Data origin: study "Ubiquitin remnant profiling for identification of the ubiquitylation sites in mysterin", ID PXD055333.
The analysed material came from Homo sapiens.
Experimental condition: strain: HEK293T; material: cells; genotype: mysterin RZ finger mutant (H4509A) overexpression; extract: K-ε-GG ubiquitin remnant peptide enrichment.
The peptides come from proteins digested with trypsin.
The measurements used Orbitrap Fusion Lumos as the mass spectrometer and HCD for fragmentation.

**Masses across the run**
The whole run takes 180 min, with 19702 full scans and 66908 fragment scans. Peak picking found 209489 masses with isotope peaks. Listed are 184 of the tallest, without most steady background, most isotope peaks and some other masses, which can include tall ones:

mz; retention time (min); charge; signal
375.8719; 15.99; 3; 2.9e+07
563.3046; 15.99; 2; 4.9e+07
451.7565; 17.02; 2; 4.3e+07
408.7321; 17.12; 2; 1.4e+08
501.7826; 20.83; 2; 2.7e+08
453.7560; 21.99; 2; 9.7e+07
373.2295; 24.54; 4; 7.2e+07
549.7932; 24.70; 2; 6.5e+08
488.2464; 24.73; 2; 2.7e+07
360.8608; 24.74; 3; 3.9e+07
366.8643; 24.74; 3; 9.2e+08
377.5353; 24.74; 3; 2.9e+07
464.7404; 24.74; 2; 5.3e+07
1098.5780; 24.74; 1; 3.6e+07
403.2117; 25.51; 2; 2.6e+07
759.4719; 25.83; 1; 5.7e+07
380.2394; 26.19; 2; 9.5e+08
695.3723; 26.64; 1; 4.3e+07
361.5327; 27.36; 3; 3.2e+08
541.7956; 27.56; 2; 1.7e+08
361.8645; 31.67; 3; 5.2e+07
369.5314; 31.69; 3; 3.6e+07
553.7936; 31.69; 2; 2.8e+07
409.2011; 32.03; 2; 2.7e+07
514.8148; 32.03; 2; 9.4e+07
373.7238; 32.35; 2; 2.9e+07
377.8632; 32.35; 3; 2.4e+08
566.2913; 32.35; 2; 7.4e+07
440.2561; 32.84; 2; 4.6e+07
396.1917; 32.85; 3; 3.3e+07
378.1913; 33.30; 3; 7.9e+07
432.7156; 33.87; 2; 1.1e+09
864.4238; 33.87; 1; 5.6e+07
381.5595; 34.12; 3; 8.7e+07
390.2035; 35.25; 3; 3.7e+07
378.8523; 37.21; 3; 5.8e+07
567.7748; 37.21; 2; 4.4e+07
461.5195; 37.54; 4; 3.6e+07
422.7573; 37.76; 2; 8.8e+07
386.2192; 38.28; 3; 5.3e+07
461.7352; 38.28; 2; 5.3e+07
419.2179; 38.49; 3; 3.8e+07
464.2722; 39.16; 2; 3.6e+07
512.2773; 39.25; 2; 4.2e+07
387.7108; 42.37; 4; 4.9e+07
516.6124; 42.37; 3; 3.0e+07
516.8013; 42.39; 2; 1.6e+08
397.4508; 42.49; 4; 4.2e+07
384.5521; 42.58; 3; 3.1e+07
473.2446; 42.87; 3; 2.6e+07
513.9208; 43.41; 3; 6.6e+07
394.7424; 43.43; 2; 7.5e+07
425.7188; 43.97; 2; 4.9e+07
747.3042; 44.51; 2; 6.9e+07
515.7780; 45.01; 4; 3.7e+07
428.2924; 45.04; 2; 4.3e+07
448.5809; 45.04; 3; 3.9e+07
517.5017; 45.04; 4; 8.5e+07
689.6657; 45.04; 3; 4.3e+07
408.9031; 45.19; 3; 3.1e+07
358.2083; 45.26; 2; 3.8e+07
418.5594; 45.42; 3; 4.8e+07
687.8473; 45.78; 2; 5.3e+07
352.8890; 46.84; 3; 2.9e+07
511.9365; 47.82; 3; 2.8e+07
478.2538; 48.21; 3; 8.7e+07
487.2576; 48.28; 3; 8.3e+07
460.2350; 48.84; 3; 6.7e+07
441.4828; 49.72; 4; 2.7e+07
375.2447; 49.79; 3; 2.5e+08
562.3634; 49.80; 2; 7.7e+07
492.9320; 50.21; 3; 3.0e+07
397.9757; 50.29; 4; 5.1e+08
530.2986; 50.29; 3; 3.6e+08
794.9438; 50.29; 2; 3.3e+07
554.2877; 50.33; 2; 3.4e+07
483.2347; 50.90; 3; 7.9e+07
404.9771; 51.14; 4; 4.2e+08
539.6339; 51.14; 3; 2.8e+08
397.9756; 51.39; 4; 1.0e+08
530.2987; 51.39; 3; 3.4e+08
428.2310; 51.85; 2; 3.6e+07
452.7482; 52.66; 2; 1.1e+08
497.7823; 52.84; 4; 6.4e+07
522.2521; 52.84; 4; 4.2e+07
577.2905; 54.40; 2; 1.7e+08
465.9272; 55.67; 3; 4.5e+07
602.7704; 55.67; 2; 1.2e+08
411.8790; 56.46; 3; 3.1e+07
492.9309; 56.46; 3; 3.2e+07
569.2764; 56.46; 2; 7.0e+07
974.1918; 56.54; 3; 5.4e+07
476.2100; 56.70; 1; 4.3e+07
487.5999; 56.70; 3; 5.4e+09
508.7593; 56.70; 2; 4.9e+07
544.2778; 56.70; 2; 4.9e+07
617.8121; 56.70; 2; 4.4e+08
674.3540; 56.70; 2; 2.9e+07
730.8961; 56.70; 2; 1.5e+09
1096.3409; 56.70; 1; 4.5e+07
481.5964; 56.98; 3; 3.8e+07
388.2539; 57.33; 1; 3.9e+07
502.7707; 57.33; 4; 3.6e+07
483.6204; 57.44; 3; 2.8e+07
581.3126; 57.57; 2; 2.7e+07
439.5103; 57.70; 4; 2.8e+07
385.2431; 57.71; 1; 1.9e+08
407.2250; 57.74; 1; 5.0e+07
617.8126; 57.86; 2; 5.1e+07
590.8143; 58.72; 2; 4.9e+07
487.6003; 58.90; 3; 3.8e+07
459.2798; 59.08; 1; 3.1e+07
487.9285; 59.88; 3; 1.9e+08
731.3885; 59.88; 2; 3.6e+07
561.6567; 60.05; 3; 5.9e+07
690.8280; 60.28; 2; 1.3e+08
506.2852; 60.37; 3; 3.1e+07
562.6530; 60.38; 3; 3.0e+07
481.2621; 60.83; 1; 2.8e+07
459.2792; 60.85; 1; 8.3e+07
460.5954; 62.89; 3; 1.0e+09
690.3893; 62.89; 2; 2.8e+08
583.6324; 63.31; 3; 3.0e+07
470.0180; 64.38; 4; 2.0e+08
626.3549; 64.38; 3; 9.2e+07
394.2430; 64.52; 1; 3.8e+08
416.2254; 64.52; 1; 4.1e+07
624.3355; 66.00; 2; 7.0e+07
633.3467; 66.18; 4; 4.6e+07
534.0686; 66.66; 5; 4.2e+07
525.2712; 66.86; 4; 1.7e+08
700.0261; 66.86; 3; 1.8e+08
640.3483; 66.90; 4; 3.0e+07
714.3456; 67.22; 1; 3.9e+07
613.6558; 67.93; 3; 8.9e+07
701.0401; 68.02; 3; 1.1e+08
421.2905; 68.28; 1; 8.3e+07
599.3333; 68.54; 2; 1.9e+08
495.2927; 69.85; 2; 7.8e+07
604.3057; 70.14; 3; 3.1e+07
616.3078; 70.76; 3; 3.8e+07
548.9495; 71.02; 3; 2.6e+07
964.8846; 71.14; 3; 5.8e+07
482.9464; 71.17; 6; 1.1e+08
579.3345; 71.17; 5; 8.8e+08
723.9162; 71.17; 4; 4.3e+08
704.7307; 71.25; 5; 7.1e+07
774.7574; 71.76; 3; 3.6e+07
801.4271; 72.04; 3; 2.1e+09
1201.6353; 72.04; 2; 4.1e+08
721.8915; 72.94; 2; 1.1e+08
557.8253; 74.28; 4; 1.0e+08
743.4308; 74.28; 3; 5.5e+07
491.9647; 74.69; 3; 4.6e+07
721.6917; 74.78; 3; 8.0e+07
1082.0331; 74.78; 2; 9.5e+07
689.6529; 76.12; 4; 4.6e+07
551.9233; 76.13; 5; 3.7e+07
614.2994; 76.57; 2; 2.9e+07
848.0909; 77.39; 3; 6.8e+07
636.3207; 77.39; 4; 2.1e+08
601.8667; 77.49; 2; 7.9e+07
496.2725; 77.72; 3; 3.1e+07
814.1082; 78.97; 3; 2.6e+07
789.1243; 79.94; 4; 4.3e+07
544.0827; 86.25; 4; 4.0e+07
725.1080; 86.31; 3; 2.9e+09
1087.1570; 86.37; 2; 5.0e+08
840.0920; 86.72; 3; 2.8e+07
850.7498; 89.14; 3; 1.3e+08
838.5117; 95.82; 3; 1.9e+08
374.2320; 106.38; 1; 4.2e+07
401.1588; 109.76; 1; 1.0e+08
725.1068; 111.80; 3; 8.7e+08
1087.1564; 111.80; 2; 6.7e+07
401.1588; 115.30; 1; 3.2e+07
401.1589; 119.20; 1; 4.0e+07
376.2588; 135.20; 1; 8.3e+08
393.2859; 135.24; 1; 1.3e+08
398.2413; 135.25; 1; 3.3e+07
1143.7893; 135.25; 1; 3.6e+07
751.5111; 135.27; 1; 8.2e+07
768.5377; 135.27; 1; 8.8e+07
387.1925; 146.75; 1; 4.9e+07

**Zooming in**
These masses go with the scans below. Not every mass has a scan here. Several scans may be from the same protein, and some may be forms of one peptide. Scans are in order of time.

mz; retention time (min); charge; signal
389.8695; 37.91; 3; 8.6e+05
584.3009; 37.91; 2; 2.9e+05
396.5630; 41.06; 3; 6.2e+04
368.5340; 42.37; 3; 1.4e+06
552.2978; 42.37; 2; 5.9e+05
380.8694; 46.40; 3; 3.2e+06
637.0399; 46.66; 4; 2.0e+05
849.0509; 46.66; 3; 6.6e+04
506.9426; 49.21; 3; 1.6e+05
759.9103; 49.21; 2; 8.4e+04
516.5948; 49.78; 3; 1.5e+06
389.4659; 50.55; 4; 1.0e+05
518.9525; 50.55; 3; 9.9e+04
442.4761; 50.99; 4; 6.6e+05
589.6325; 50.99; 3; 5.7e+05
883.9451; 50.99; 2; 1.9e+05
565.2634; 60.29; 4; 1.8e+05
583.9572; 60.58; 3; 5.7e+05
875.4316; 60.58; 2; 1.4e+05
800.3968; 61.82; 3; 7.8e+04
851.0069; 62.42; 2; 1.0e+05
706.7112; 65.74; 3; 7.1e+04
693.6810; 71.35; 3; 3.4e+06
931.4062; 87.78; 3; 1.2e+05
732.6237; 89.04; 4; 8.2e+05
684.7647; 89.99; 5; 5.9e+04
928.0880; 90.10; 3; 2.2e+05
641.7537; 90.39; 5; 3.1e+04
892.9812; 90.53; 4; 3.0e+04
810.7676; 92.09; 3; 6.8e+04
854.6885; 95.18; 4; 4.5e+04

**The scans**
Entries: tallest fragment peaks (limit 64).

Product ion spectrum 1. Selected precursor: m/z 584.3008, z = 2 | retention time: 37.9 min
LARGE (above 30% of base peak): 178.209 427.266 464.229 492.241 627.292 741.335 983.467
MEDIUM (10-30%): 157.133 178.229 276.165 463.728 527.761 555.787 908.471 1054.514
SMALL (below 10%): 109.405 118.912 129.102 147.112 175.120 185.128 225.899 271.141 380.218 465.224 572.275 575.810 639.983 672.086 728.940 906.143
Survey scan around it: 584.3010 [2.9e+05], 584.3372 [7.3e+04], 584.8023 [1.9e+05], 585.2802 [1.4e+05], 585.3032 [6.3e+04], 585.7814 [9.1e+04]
Proposed peptide: LAK[+114.0429]NYGMTR
Match confidence: 0.99
Source protein: Toll-interacting protein (TOLLIP, Q9H0E2)
Identified fragments: a2 = 157.133; y1 = 175.120; b2 = 185.128; y2 = 276.165; b3 = 427.266; y4 = 464.229; y7²⁺ = 492.241; y8²⁺ = 527.761; y5 = 627.292; y6 = 741.335; y7 = 983.467; y8 = 1054.514

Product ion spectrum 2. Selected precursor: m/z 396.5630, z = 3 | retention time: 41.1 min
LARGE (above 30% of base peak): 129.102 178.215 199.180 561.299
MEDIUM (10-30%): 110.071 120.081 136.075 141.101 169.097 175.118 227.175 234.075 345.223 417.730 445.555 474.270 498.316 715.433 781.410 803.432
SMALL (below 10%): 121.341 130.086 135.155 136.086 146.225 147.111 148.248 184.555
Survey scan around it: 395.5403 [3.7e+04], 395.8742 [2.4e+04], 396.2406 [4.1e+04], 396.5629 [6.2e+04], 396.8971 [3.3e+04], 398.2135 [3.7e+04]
Proposed peptide: LLASK[+114.0429]SEGIR
Match confidence: 0.99
Source protein: Lipopolysaccharide-responsive and beige-like anchor protein (LRBA, P50851)
Identified fragments: y1 = 175.118; a2 = 199.180; b2 = 227.175; y3 = 345.223; y4 = 474.270; y5 = 561.299; y6 = 803.432

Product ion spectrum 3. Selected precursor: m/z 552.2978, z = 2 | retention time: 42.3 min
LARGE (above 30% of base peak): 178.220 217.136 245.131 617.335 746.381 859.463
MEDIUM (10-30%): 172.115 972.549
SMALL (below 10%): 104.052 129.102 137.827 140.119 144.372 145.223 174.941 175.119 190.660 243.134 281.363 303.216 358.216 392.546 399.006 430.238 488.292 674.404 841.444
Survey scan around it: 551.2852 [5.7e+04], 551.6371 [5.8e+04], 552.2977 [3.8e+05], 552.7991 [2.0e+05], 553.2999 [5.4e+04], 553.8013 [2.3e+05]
Proposed peptide: MIIEEAK[+114.0429]R
Match confidence: 0.98
Source protein: T-complex protein 1 subunit epsilon (CCT5, P48643) (or a close relative)
Identified fragments: immonium M = 104.052; y1 = 175.119; a2 = 217.136; internal-IE = 243.134; b2 = 245.131; b3 = 358.216; y6²⁺ = 430.238; y3 = 488.292; y4 = 617.335; y5 = 746.381; y6-H2O = 841.444; y6 = 859.463; y7 = 972.549

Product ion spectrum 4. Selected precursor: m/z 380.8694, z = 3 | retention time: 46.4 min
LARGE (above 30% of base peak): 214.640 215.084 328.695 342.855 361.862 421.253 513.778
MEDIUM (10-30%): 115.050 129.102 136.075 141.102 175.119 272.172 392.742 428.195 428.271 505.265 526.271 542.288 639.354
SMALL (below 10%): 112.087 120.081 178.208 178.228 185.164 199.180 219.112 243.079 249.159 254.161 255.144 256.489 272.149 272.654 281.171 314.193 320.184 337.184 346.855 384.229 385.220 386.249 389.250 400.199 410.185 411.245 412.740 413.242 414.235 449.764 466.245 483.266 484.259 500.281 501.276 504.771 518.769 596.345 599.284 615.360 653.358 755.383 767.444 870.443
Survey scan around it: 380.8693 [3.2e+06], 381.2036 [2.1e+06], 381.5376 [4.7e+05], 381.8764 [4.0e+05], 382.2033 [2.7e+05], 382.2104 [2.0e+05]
Proposed peptide: not identified

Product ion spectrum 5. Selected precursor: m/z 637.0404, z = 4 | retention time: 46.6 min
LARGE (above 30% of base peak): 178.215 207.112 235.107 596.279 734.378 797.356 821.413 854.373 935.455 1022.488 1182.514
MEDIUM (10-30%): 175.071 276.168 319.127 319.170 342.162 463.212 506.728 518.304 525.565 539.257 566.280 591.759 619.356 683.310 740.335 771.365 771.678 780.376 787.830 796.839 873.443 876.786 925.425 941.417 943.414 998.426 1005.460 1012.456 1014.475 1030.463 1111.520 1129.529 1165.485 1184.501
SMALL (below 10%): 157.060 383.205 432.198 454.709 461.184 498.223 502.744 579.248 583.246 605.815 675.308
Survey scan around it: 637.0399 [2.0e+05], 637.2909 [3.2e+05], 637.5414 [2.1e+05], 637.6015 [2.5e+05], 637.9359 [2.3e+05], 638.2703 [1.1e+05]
Proposed peptide: AYSPLHGGSGSYSVC[+57.0215]SNSDTK[+114.0429]TR
Match confidence: 0.90
Source protein: Store-operated calcium entry-associated regulatory factor (SARAF, Q96BY9)
Identified fragments: a2 = 207.112; b2 = 235.107; y2 = 276.168; internal-VC[+57.0215]SN = 461.184; y8-H2O²⁺ = 502.744; y3 = 518.304; y9-NH3²⁺ = 583.246; y9²⁺ = 591.759; y4 = 619.356; y5 = 734.378; b16-H2O²⁺ = 796.839; y6 = 821.413; b17-NH3²⁺ = 854.373; y7 = 935.455; y18-H2O²⁺ = 998.426; y8-NH3 = 1005.460; b11 = 1014.475; y8 = 1022.488; y9-NH3 = 1165.485; y9 = 1182.514

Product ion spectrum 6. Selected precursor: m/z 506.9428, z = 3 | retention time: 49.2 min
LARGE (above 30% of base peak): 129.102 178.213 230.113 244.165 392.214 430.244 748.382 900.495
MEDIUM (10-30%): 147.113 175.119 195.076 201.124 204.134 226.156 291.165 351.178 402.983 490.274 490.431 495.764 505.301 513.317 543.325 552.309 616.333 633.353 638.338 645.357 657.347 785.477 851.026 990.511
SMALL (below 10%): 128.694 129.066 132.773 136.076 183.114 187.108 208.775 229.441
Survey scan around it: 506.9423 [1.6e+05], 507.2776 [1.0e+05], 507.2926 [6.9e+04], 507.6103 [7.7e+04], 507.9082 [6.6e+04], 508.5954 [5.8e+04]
Proposed peptide: TQVSLK[+114.0429]DQITSGK
Match confidence: 0.99
Source protein: Serine/threonine-protein kinase Chk2 (CHEK2, O96017)
Identified fragments: y1-H2O = 129.102; y1 = 147.113; internal-SL-H2O = 183.114; y2-NH3 = 187.108; internal-SL = 201.124; y2 = 204.134; b2 = 230.113; y3 = 291.165; y4 = 392.214; y8²⁺ = 495.764; y5 = 505.301; y9²⁺ = 552.309; y6-NH3 = 616.333; y6 = 633.353; y11²⁺ = 645.357; y7 = 748.382; y8 = 990.511

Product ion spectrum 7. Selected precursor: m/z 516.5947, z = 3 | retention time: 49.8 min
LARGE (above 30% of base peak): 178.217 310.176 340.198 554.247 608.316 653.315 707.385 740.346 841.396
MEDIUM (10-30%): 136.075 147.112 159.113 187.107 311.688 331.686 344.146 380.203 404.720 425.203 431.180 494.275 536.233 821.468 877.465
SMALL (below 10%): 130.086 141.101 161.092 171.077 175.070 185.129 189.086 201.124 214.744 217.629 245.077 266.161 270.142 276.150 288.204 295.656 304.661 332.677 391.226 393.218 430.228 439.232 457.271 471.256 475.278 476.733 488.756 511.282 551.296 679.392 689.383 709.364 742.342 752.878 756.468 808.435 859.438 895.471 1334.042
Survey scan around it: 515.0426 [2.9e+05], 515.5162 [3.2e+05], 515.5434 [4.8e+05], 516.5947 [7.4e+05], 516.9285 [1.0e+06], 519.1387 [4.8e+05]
Proposed peptide: HK[+114.0429]LDVTSVEDYK
Match confidence: 0.99
Source protein: T-complex protein 1 subunit epsilon (CCT5, P48643)
Identified fragments: y1-NH3 = 130.086; immonium Y = 136.075; y1 = 147.112; internal-SV-CO = 159.113; internal-TS-CO = 161.092; internal-TS-H2O = 171.077; internal-SV = 187.107; internal-TS = 189.086; internal-VT = 201.124; internal-ED = 245.077; b4-H2O²⁺ = 295.656; b4²⁺ = 304.661; y2 = 310.176; internal-VED = 344.146; b2 = 380.203; b6²⁺ = 404.720; y3 = 425.203; internal-SVED = 431.180; b7-H2O²⁺ = 439.232; internal-K[+114.0429]LD = 471.256; b3-H2O = 475.278; y4-H2O = 536.233; y4 = 554.247; b4 = 608.316; y5 = 653.315; a5 = 679.392; b5 = 707.385; y6 = 740.346; b6 = 808.435; y7 = 841.396; b7 = 895.471

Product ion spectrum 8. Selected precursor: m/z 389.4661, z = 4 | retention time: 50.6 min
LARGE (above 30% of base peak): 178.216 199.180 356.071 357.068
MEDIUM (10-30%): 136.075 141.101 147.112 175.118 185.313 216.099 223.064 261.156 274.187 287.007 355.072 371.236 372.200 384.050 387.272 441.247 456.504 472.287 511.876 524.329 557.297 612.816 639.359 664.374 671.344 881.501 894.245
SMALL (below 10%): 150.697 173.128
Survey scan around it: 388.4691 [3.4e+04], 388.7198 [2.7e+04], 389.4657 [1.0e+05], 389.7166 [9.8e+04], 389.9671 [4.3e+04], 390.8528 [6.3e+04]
Proposed peptide: LLSQTMK[+114.0429]DHLVR
Match confidence: 0.99
Source protein: Lipopolysaccharide-responsive and beige-like anchor protein (LRBA, P50851)
Identified fragments: y1 = 175.118; a2 = 199.180; y2 = 274.187; y3 = 387.272; y6²⁺ = 441.247; y4 = 524.329; y8²⁺ = 557.297; y9-NH3²⁺ = 612.816; y5 = 639.359; y6 = 881.501

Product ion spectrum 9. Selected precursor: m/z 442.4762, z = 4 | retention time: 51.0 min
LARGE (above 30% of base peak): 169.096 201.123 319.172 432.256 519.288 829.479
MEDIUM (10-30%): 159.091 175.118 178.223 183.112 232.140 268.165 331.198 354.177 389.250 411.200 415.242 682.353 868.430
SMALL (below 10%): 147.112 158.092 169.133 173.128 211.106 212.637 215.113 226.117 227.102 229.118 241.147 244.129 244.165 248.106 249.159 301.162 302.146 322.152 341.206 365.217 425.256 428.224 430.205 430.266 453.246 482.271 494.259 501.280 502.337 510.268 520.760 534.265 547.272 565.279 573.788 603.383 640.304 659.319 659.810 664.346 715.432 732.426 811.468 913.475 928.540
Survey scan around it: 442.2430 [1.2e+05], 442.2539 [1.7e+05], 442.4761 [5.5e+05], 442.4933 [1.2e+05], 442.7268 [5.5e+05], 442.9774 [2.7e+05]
Proposed peptide: QGK[+114.0429]VEDKWYSLSGR
Match confidence: 0.98
Source protein: Toll-interacting protein (TOLLIP, Q9H0E2)
Identified fragments: a2 = 158.092; immonium W = 159.091; internal-SL-CO = 173.128; y1 = 175.118; internal-SL-H2O = 183.112; internal-SL = 201.123; internal-VE-H2O = 211.106; y2-NH3 = 215.113; internal-VE = 229.118; y2 = 232.140; internal-DK = 244.129; y3-H2O = 301.162; y3-NH3 = 302.146; y3 = 319.172; b3-NH3 = 411.200; b3 = 428.224; internal-DKW = 430.205; y4 = 432.256; y5-H2O = 501.280; b4-NH3 = 510.268; y5 = 519.288; b8-H2O²⁺ = 534.265; y9-H2O²⁺ = 547.272; internal-KWYS = 565.279; b10-H2O²⁺ = 659.319; b10-NH3²⁺ = 659.810; y6-H2O = 664.346; y6 = 682.353; y7 = 868.430

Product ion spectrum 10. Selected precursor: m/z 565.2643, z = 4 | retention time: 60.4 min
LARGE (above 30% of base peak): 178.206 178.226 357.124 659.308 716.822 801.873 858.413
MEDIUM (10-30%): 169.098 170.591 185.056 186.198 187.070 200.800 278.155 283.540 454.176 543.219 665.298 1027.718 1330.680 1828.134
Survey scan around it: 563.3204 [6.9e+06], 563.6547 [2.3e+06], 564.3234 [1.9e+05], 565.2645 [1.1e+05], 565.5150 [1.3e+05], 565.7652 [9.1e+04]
Proposed peptide: EMNPALGIDC[+57.0215]LHK[+114.0429]GTNDMK
Match confidence: 0.90
Source protein: T-complex protein 1 subunit epsilon (CCT5, P48643)
Identified fragments: internal-PA = 169.098; y2 = 278.155; b3-H2O = 357.124; b4-H2O = 454.176; b5 = 543.219; y10²⁺ = 659.308; y6 = 665.298; y11²⁺ = 716.822; y13²⁺ = 801.873; y14²⁺ = 858.413

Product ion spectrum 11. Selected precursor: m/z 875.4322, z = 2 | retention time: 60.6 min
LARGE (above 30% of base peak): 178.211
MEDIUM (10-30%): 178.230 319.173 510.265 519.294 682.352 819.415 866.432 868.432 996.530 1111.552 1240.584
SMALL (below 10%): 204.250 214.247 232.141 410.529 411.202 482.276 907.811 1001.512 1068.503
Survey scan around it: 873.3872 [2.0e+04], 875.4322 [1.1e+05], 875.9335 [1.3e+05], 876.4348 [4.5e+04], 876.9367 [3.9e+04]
Compared with scan 9, the neutral mass is about 17.03 Da lighter. The peaks in common include scan 9's y2, y3, y5, y6 and y7. Shifted by that mass: that scan's b3 to 411.202.
Proposed peptide: [-17.0265]-QGK[+114.0429]VEDKWYSLSGR
Match confidence: 0.99
Source protein: Toll-interacting protein (TOLLIP, Q9H0E2)
Identified fragments: y2 = 232.141; y3 = 319.173; b3 = 411.202; b4 = 510.265; y5 = 519.294; y6 = 682.352; precursor-H2O²⁺ = 866.432; y7 = 868.432; y8 = 996.530; b8 = 1068.503; y9 = 1111.552; y10 = 1240.584

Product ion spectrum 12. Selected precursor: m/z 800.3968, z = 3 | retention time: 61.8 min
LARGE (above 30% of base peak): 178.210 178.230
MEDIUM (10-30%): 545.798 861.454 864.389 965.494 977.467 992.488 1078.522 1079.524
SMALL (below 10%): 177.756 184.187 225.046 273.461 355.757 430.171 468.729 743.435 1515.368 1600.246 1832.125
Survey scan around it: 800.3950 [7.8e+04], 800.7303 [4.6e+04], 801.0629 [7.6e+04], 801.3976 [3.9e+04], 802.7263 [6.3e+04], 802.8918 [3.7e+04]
Proposed peptide: ALRDEYIMSK[+114.0429]TLGSGAC[+57.0215]GEVK
Match confidence: 0.90
Source protein: Serine/threonine-protein kinase Chk2 (CHEK2, O96017)
Identified fragments: b7 = 861.454; y9 = 864.389; y10 = 977.467; b8 = 992.488; y11 = 1078.522; b9 = 1079.524

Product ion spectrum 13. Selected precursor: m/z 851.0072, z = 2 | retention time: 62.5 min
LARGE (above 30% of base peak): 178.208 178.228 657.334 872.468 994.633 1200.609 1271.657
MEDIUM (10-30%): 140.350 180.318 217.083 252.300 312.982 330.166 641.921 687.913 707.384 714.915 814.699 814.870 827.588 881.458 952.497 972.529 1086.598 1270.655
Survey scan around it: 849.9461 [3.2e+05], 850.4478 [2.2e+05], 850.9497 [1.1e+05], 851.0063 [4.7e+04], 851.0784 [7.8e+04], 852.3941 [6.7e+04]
Proposed peptide: DIVHK[+114.0429]PGPIVLTVAK
Match confidence: 0.60
Source protein: Segment polarity protein dishevelled homolog DVL-2 (DVL2, O14641), if the peptide is right
Identified fragments: b5 = 707.384; y10 = 994.633

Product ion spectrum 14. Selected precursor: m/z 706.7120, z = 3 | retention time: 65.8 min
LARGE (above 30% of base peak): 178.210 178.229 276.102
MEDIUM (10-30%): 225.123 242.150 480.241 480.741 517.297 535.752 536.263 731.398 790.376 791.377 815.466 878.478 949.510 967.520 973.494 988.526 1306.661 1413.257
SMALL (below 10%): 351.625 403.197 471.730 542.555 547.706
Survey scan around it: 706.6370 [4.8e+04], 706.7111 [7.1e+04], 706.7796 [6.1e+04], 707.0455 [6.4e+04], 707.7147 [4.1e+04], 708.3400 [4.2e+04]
Proposed peptide: LQTQVK[+114.0429]GYLNQVDLQEK
Match confidence: 0.90
Source protein: Tetratricopeptide repeat protein 12 (TTC12, Q9H892)
Identified fragments: b2-NH3 = 225.123; b2 = 242.150; y4 = 517.297; y6 = 731.398; y8 = 973.494; y11 = 1306.661

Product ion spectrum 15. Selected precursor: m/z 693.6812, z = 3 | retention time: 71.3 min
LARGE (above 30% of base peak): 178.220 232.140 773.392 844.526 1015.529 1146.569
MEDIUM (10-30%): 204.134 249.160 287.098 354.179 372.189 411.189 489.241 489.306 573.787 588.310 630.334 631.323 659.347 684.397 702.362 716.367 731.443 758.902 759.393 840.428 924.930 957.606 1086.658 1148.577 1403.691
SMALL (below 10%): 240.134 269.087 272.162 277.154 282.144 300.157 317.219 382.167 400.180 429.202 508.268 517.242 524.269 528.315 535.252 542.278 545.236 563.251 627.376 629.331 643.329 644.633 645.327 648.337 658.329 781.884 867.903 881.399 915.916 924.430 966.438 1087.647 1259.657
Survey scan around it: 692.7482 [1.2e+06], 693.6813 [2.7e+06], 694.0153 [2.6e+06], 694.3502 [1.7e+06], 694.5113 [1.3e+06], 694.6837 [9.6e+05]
Proposed peptide: GDGGIYIGSIMK[+114.0429]GGAVAADGR
Match confidence: 0.99
Source protein: Segment polarity protein dishevelled homolog DVL-2 (DVL2, O14641) (or a close relative)
Identified fragments: y2 = 232.140; internal-IY-CO = 249.160; b4-H2O = 269.087; internal-IY = 277.154; b4 = 287.098; a5 = 372.189; b5-H2O = 382.167; b5 = 400.180; y5 = 489.241; y10²⁺ = 508.268; a6 = 535.252; b6-H2O = 545.236; b6 = 563.251; y11²⁺ = 573.787; y6 = 588.310; y12²⁺ = 630.334; b7-H2O = 658.329; y7 = 659.347; y14²⁺ = 702.362; y8 = 716.367; y15²⁺ = 758.902; y9 = 773.392; y16²⁺ = 840.428; y10 = 1015.529; y11 = 1146.569; y12 = 1259.657; y14 = 1403.691

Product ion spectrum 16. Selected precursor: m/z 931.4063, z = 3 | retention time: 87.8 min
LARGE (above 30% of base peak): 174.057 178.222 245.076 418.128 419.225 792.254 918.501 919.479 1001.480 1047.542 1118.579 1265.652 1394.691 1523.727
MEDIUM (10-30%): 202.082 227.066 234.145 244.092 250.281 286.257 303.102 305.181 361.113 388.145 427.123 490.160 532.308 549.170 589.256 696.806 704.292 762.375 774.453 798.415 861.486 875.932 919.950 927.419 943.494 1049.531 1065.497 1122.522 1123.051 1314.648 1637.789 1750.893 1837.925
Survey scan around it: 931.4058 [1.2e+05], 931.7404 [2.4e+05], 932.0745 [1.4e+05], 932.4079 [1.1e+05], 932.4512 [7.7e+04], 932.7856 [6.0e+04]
Proposed peptide: [+42.0106]-MEDMNEYSNIEEFAEGSK[+114.0429]INASK
Match confidence: 0.99
Source protein: Heterogeneous nuclear ribonucleoprotein D-like (HNRNPDL, O14979)
Identified fragments: b1 = 174.057; internal-SN = 202.082; internal-ED-H2O = 227.066; y2 = 234.145; internal-NE = 244.092; internal-ED = 245.076; b2 = 303.102; y3 = 305.181; b3 = 418.128; y4 = 419.225; internal-EDMN = 490.160; y5 = 532.308; b4 = 549.170; y13²⁺ = 762.375; y6 = 774.453; b6 = 792.254; y7 = 861.486; y15²⁺ = 875.932; y8 = 918.501; y9 = 1047.542; y18²⁺ = 1065.497; y10 = 1118.579; y19²⁺ = 1122.522; y11 = 1265.652; y12 = 1394.691; y13 = 1523.727

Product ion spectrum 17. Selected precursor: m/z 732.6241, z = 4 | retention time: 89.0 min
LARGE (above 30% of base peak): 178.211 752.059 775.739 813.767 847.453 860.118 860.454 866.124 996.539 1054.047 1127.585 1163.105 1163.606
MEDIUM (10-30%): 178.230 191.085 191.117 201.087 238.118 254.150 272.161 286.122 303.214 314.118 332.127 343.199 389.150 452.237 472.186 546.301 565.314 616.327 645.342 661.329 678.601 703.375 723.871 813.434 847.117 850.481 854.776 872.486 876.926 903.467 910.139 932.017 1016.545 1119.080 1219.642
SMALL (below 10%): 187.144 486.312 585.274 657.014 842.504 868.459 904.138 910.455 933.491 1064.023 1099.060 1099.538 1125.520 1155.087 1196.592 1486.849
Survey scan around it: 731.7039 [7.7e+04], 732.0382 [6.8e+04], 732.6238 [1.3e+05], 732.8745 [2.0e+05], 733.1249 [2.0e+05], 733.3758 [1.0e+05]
Proposed peptide: [+42.0106]-ASMGTLAFDEYGRPFLIIK[+114.0429]DQDRK
Match confidence: 0.99
Source protein: T-complex protein 1 subunit epsilon (CCT5, P48643)
Identified fragments: b2 = 201.087; internal-GTL-H2O = 254.150; internal-GTL = 272.161; y2 = 303.214; b3-H2O = 314.118; b3 = 332.127; internal-GTLA = 343.199; b4 = 389.150; y6²⁺ = 452.237; b5-H2O = 472.186; y4 = 546.301; b6-H2O = 585.274; y5 = 661.329; y17³⁺ = 752.059; y18³⁺ = 775.739; y19³⁺ = 813.434; y19³⁺ isotope = 813.767; y20³⁺ = 847.117; y20³⁺ isotope = 847.453; y13²⁺ = 850.481; y21³⁺ = 866.124; y6 = 903.467; y14²⁺ = 932.017; y15²⁺ = 996.539; y7 = 1016.545; y16²⁺ = 1054.047; y17-NH3²⁺ = 1119.080; y17²⁺ = 1127.585; y18²⁺ = 1163.105; y18²⁺ isotope = 1163.606; y19²⁺ = 1219.642; y11 = 1486.849

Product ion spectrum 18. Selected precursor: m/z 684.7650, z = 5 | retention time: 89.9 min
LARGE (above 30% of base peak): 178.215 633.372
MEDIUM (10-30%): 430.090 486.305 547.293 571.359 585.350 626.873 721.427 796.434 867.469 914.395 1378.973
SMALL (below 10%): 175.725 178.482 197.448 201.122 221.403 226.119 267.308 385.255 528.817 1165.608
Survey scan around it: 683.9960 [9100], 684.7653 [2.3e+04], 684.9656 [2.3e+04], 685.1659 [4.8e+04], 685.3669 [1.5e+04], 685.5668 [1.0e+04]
Proposed peptide: DIVHKPGPIVLTVAK[+114.0429]C[+57.0215]WDPSPQAYFTLPR
Match confidence: 0.80
Lower-ranked matches: DIVHK[+114.0429]PGPIVLTVAKC[+57.0215]WDPSPQAYFTLPR - 0.05
Source protein: Segment polarity protein dishevelled homolog DVL-2 (DVL2, O14641)
Identified fragments, assuming the first: a2 = 201.122; internal-PQ = 226.119; y3 = 385.255; y4 = 486.305; b10²⁺ = 528.817; b11²⁺ = 585.350; b12-H2O²⁺ = 626.873; y5 = 633.372; y6 = 796.434; y7 = 867.469

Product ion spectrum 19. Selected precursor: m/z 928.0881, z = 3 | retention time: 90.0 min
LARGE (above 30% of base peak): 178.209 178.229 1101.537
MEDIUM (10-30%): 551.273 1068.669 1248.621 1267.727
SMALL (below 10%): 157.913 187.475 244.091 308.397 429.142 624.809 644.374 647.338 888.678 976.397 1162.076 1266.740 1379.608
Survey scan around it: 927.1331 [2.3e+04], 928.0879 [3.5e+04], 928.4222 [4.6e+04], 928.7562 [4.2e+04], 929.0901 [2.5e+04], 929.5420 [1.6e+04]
Proposed peptide: C[+57.0215]SEEDLK[+114.0429]AIQDMFPNMDQEVIR
Match confidence: 0.60
Source protein: Toll-interacting protein (TOLLIP, Q9H0E2), if the peptide is right
Identified fragments: internal-QD = 244.091; y9²⁺ = 551.273; y10²⁺ = 624.809; y5 = 644.374; b7 = 976.397; y9 = 1101.537; y10 = 1248.621

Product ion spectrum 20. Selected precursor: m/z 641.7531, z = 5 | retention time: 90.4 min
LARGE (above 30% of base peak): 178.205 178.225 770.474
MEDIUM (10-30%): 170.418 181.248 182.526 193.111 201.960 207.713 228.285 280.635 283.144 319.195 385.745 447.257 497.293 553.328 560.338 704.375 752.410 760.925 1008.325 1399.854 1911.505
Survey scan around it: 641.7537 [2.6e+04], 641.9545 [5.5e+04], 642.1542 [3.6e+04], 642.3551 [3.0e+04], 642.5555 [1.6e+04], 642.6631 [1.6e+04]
Proposed peptide: VAIEHLDKISDSVLVDIK[+114.0429]DTEPLIQTAK
Match confidence: 0.60
Source protein: T-complex protein 1 subunit epsilon (CCT5, P48643), if the peptide is right
Identified fragments: y3 = 319.195; y7²⁺ = 385.745; y4 = 447.257; y5 = 560.338; b13²⁺ = 704.375; b14-NH3²⁺ = 752.410; b14²⁺ = 760.925; y7 = 770.474

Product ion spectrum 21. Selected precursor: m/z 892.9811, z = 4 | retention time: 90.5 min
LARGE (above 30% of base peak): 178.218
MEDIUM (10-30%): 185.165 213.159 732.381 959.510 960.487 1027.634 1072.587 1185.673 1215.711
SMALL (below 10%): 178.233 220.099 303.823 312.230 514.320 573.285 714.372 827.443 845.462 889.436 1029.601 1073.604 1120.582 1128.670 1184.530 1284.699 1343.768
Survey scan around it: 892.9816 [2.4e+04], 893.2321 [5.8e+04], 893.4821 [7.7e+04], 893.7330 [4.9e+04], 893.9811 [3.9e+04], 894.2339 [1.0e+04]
Proposed peptide: IVVAGNNEDVSFSRPADLDLIQSTPFK[+114.0429]PLALK
Match confidence: 0.55
Source protein: Mitochondrial fission factor (MFF, Q9GZY8), if the peptide is right
Identified fragments: a2 = 185.165; b2 = 213.159; b3 = 312.230; y8²⁺ = 514.320; y8 = 1027.634; y9 = 1128.670; y10 = 1215.711; y11 = 1343.768

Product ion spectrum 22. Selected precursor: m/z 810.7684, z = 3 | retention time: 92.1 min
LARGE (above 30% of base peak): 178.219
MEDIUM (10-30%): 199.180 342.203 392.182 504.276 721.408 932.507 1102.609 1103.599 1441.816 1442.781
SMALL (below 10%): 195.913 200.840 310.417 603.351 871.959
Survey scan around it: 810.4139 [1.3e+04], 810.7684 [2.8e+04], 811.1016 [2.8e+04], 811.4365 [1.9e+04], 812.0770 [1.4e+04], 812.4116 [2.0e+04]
Proposed peptide: LLDYLQENPK[+114.0429]GLDTLVESIR
Match confidence: 0.90
Source protein: B-cell lymphoma/leukemia 10 (BCL10, O95999)
Identified fragments: a2 = 199.180; b3 = 342.203; internal-LDY = 392.182; y4 = 504.276; y5 = 603.351; y12²⁺ = 721.408; y8 = 932.507; y10 = 1102.609; y12 = 1441.816

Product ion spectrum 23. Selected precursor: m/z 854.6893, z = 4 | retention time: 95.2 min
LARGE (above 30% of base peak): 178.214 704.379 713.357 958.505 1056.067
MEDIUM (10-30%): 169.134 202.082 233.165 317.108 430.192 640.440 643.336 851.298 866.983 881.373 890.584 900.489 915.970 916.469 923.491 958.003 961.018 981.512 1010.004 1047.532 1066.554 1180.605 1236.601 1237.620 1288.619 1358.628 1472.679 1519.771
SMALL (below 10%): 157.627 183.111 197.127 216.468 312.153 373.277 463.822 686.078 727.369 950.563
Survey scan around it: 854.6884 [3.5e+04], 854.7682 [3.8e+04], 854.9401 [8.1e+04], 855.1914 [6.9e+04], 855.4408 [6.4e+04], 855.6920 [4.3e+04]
Proposed peptide: EVQQK[+114.0429]YNMGLPVDFDQYNELHLPAVILK
Match confidence: 0.90
Source protein: Rho GTPase-activating protein 1 (ARHGAP1, Q07960)
Identified fragments: internal-PVD = 312.153; y3 = 373.277; y6 = 640.440; y18³⁺ = 704.379; b5 = 727.369; y8 = 890.584; y15²⁺ = 900.489; y16²⁺ = 958.003; y16²⁺ isotope = 958.505; y18²⁺ = 1056.067; b10-NH3 = 1288.619; b24²⁺ = 1472.679

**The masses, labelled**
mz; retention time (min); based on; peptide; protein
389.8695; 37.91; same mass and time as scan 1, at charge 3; LAK[+114.0429]NYGMTR; TOLLIP
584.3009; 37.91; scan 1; LAK[+114.0429]NYGMTR; TOLLIP
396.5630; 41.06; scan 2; LLASK[+114.0429]SEGIR; LRBA
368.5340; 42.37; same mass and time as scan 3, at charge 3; MIIEEAK[+114.0429]R; CCT5 (or a close relative)
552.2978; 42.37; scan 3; MIIEEAK[+114.0429]R; CCT5 (or a close relative)
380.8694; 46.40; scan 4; unlabelled; -
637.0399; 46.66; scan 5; AYSPLHGGSGSYSVC[+57.0215]SNSDTK[+114.0429]TR; SARAF
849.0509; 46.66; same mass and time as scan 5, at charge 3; AYSPLHGGSGSYSVC[+57.0215]SNSDTK[+114.0429]TR; SARAF
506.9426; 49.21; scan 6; TQVSLK[+114.0429]DQITSGK; CHEK2
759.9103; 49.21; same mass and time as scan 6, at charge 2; TQVSLK[+114.0429]DQITSGK; CHEK2
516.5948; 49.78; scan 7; HK[+114.0429]LDVTSVEDYK; CCT5
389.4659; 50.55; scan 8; LLSQTMK[+114.0429]DHLVR; LRBA
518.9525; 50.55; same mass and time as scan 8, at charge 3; LLSQTMK[+114.0429]DHLVR; LRBA
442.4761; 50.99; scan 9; QGK[+114.0429]VEDKWYSLSGR; TOLLIP
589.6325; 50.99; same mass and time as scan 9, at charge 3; QGK[+114.0429]VEDKWYSLSGR; TOLLIP
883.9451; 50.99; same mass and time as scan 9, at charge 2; QGK[+114.0429]VEDKWYSLSGR; TOLLIP
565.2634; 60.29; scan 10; EMNPALGIDC[+57.0215]LHK[+114.0429]GTNDMK; CCT5
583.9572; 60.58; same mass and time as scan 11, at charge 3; [-17.0265]-QGK[+114.0429]VEDKWYSLSGR; TOLLIP
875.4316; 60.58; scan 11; [-17.0265]-QGK[+114.0429]VEDKWYSLSGR; TOLLIP
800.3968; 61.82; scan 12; ALRDEYIMSK[+114.0429]TLGSGAC[+57.0215]GEVK; CHEK2
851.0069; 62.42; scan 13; DIVHK[+114.0429]PGPIVLTVAK (uncertain); DVL2, if the peptide is right
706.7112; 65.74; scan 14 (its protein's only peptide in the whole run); LQTQVK[+114.0429]GYLNQVDLQEK; TTC12 (rests on one peptide)
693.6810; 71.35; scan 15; GDGGIYIGSIMK[+114.0429]GGAVAADGR; DVL2 (or a close relative)
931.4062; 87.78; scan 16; [+42.0106]-MEDMNEYSNIEEFAEGSK[+114.0429]INASK; HNRNPDL
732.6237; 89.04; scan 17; [+42.0106]-ASMGTLAFDEYGRPFLIIK[+114.0429]DQDRK; CCT5
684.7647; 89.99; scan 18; DIVHKPGPIVLTVAK[+114.0429]C[+57.0215]WDPSPQAYFTLPR (site uncertain); DVL2
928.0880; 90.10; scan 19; C[+57.0215]SEEDLK[+114.0429]AIQDMFPNMDQEVIR (uncertain); TOLLIP, if the peptide is right
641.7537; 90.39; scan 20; VAIEHLDKISDSVLVDIK[+114.0429]DTEPLIQTAK (uncertain); CCT5, if the peptide is right
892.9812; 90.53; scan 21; IVVAGNNEDVSFSRPADLDLIQSTPFK[+114.0429]PLALK (uncertain); MFF, if the peptide is right
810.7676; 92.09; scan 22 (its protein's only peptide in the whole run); LLDYLQENPK[+114.0429]GLDTLVESIR; BCL10 (rests on one peptide)
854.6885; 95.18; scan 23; EVQQK[+114.0429]YNMGLPVDFDQYNELHLPAVILK; ARHGAP1

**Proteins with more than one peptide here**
- Scans 1, 9 and 11: 2 peptides of Toll-interacting protein (TOLLIP, Q9H0E2). These scans cover residues 64-72 and 144-157 of its 274 residues. Scan 19 may belong here too.
- Scans 2 and 8: 2 peptides of Lipopolysaccharide-responsive and beige-like anchor protein (LRBA, P50851). These scans cover residues 727-736 and 1883-1894 of its 2863 residues.
- Scans 3, 7, 10 and 17: 4 peptides of T-complex protein 1 subunit epsilon (CCT5, P48643). These scans cover residues 2-25, 264-275, 393-400 and 484-502 of its 541 residues. 1 of the peptides could also come from a close relative. Scan 20 may belong here too.
- Scans 6 and 12: 2 peptides of Serine/threonine-protein kinase Chk2 (CHEK2, O96017). These scans cover residues 215-235 and 432-444 of its 543 residues.
- Scans 15 and 18: 2 peptides of Segment polarity protein dishevelled homolog DVL-2 (DVL2, O14641). These scans cover residues 290-310 and 339-367 of its 736 residues. 1 of the peptides could also come from a close relative. Scan 13 may belong here too.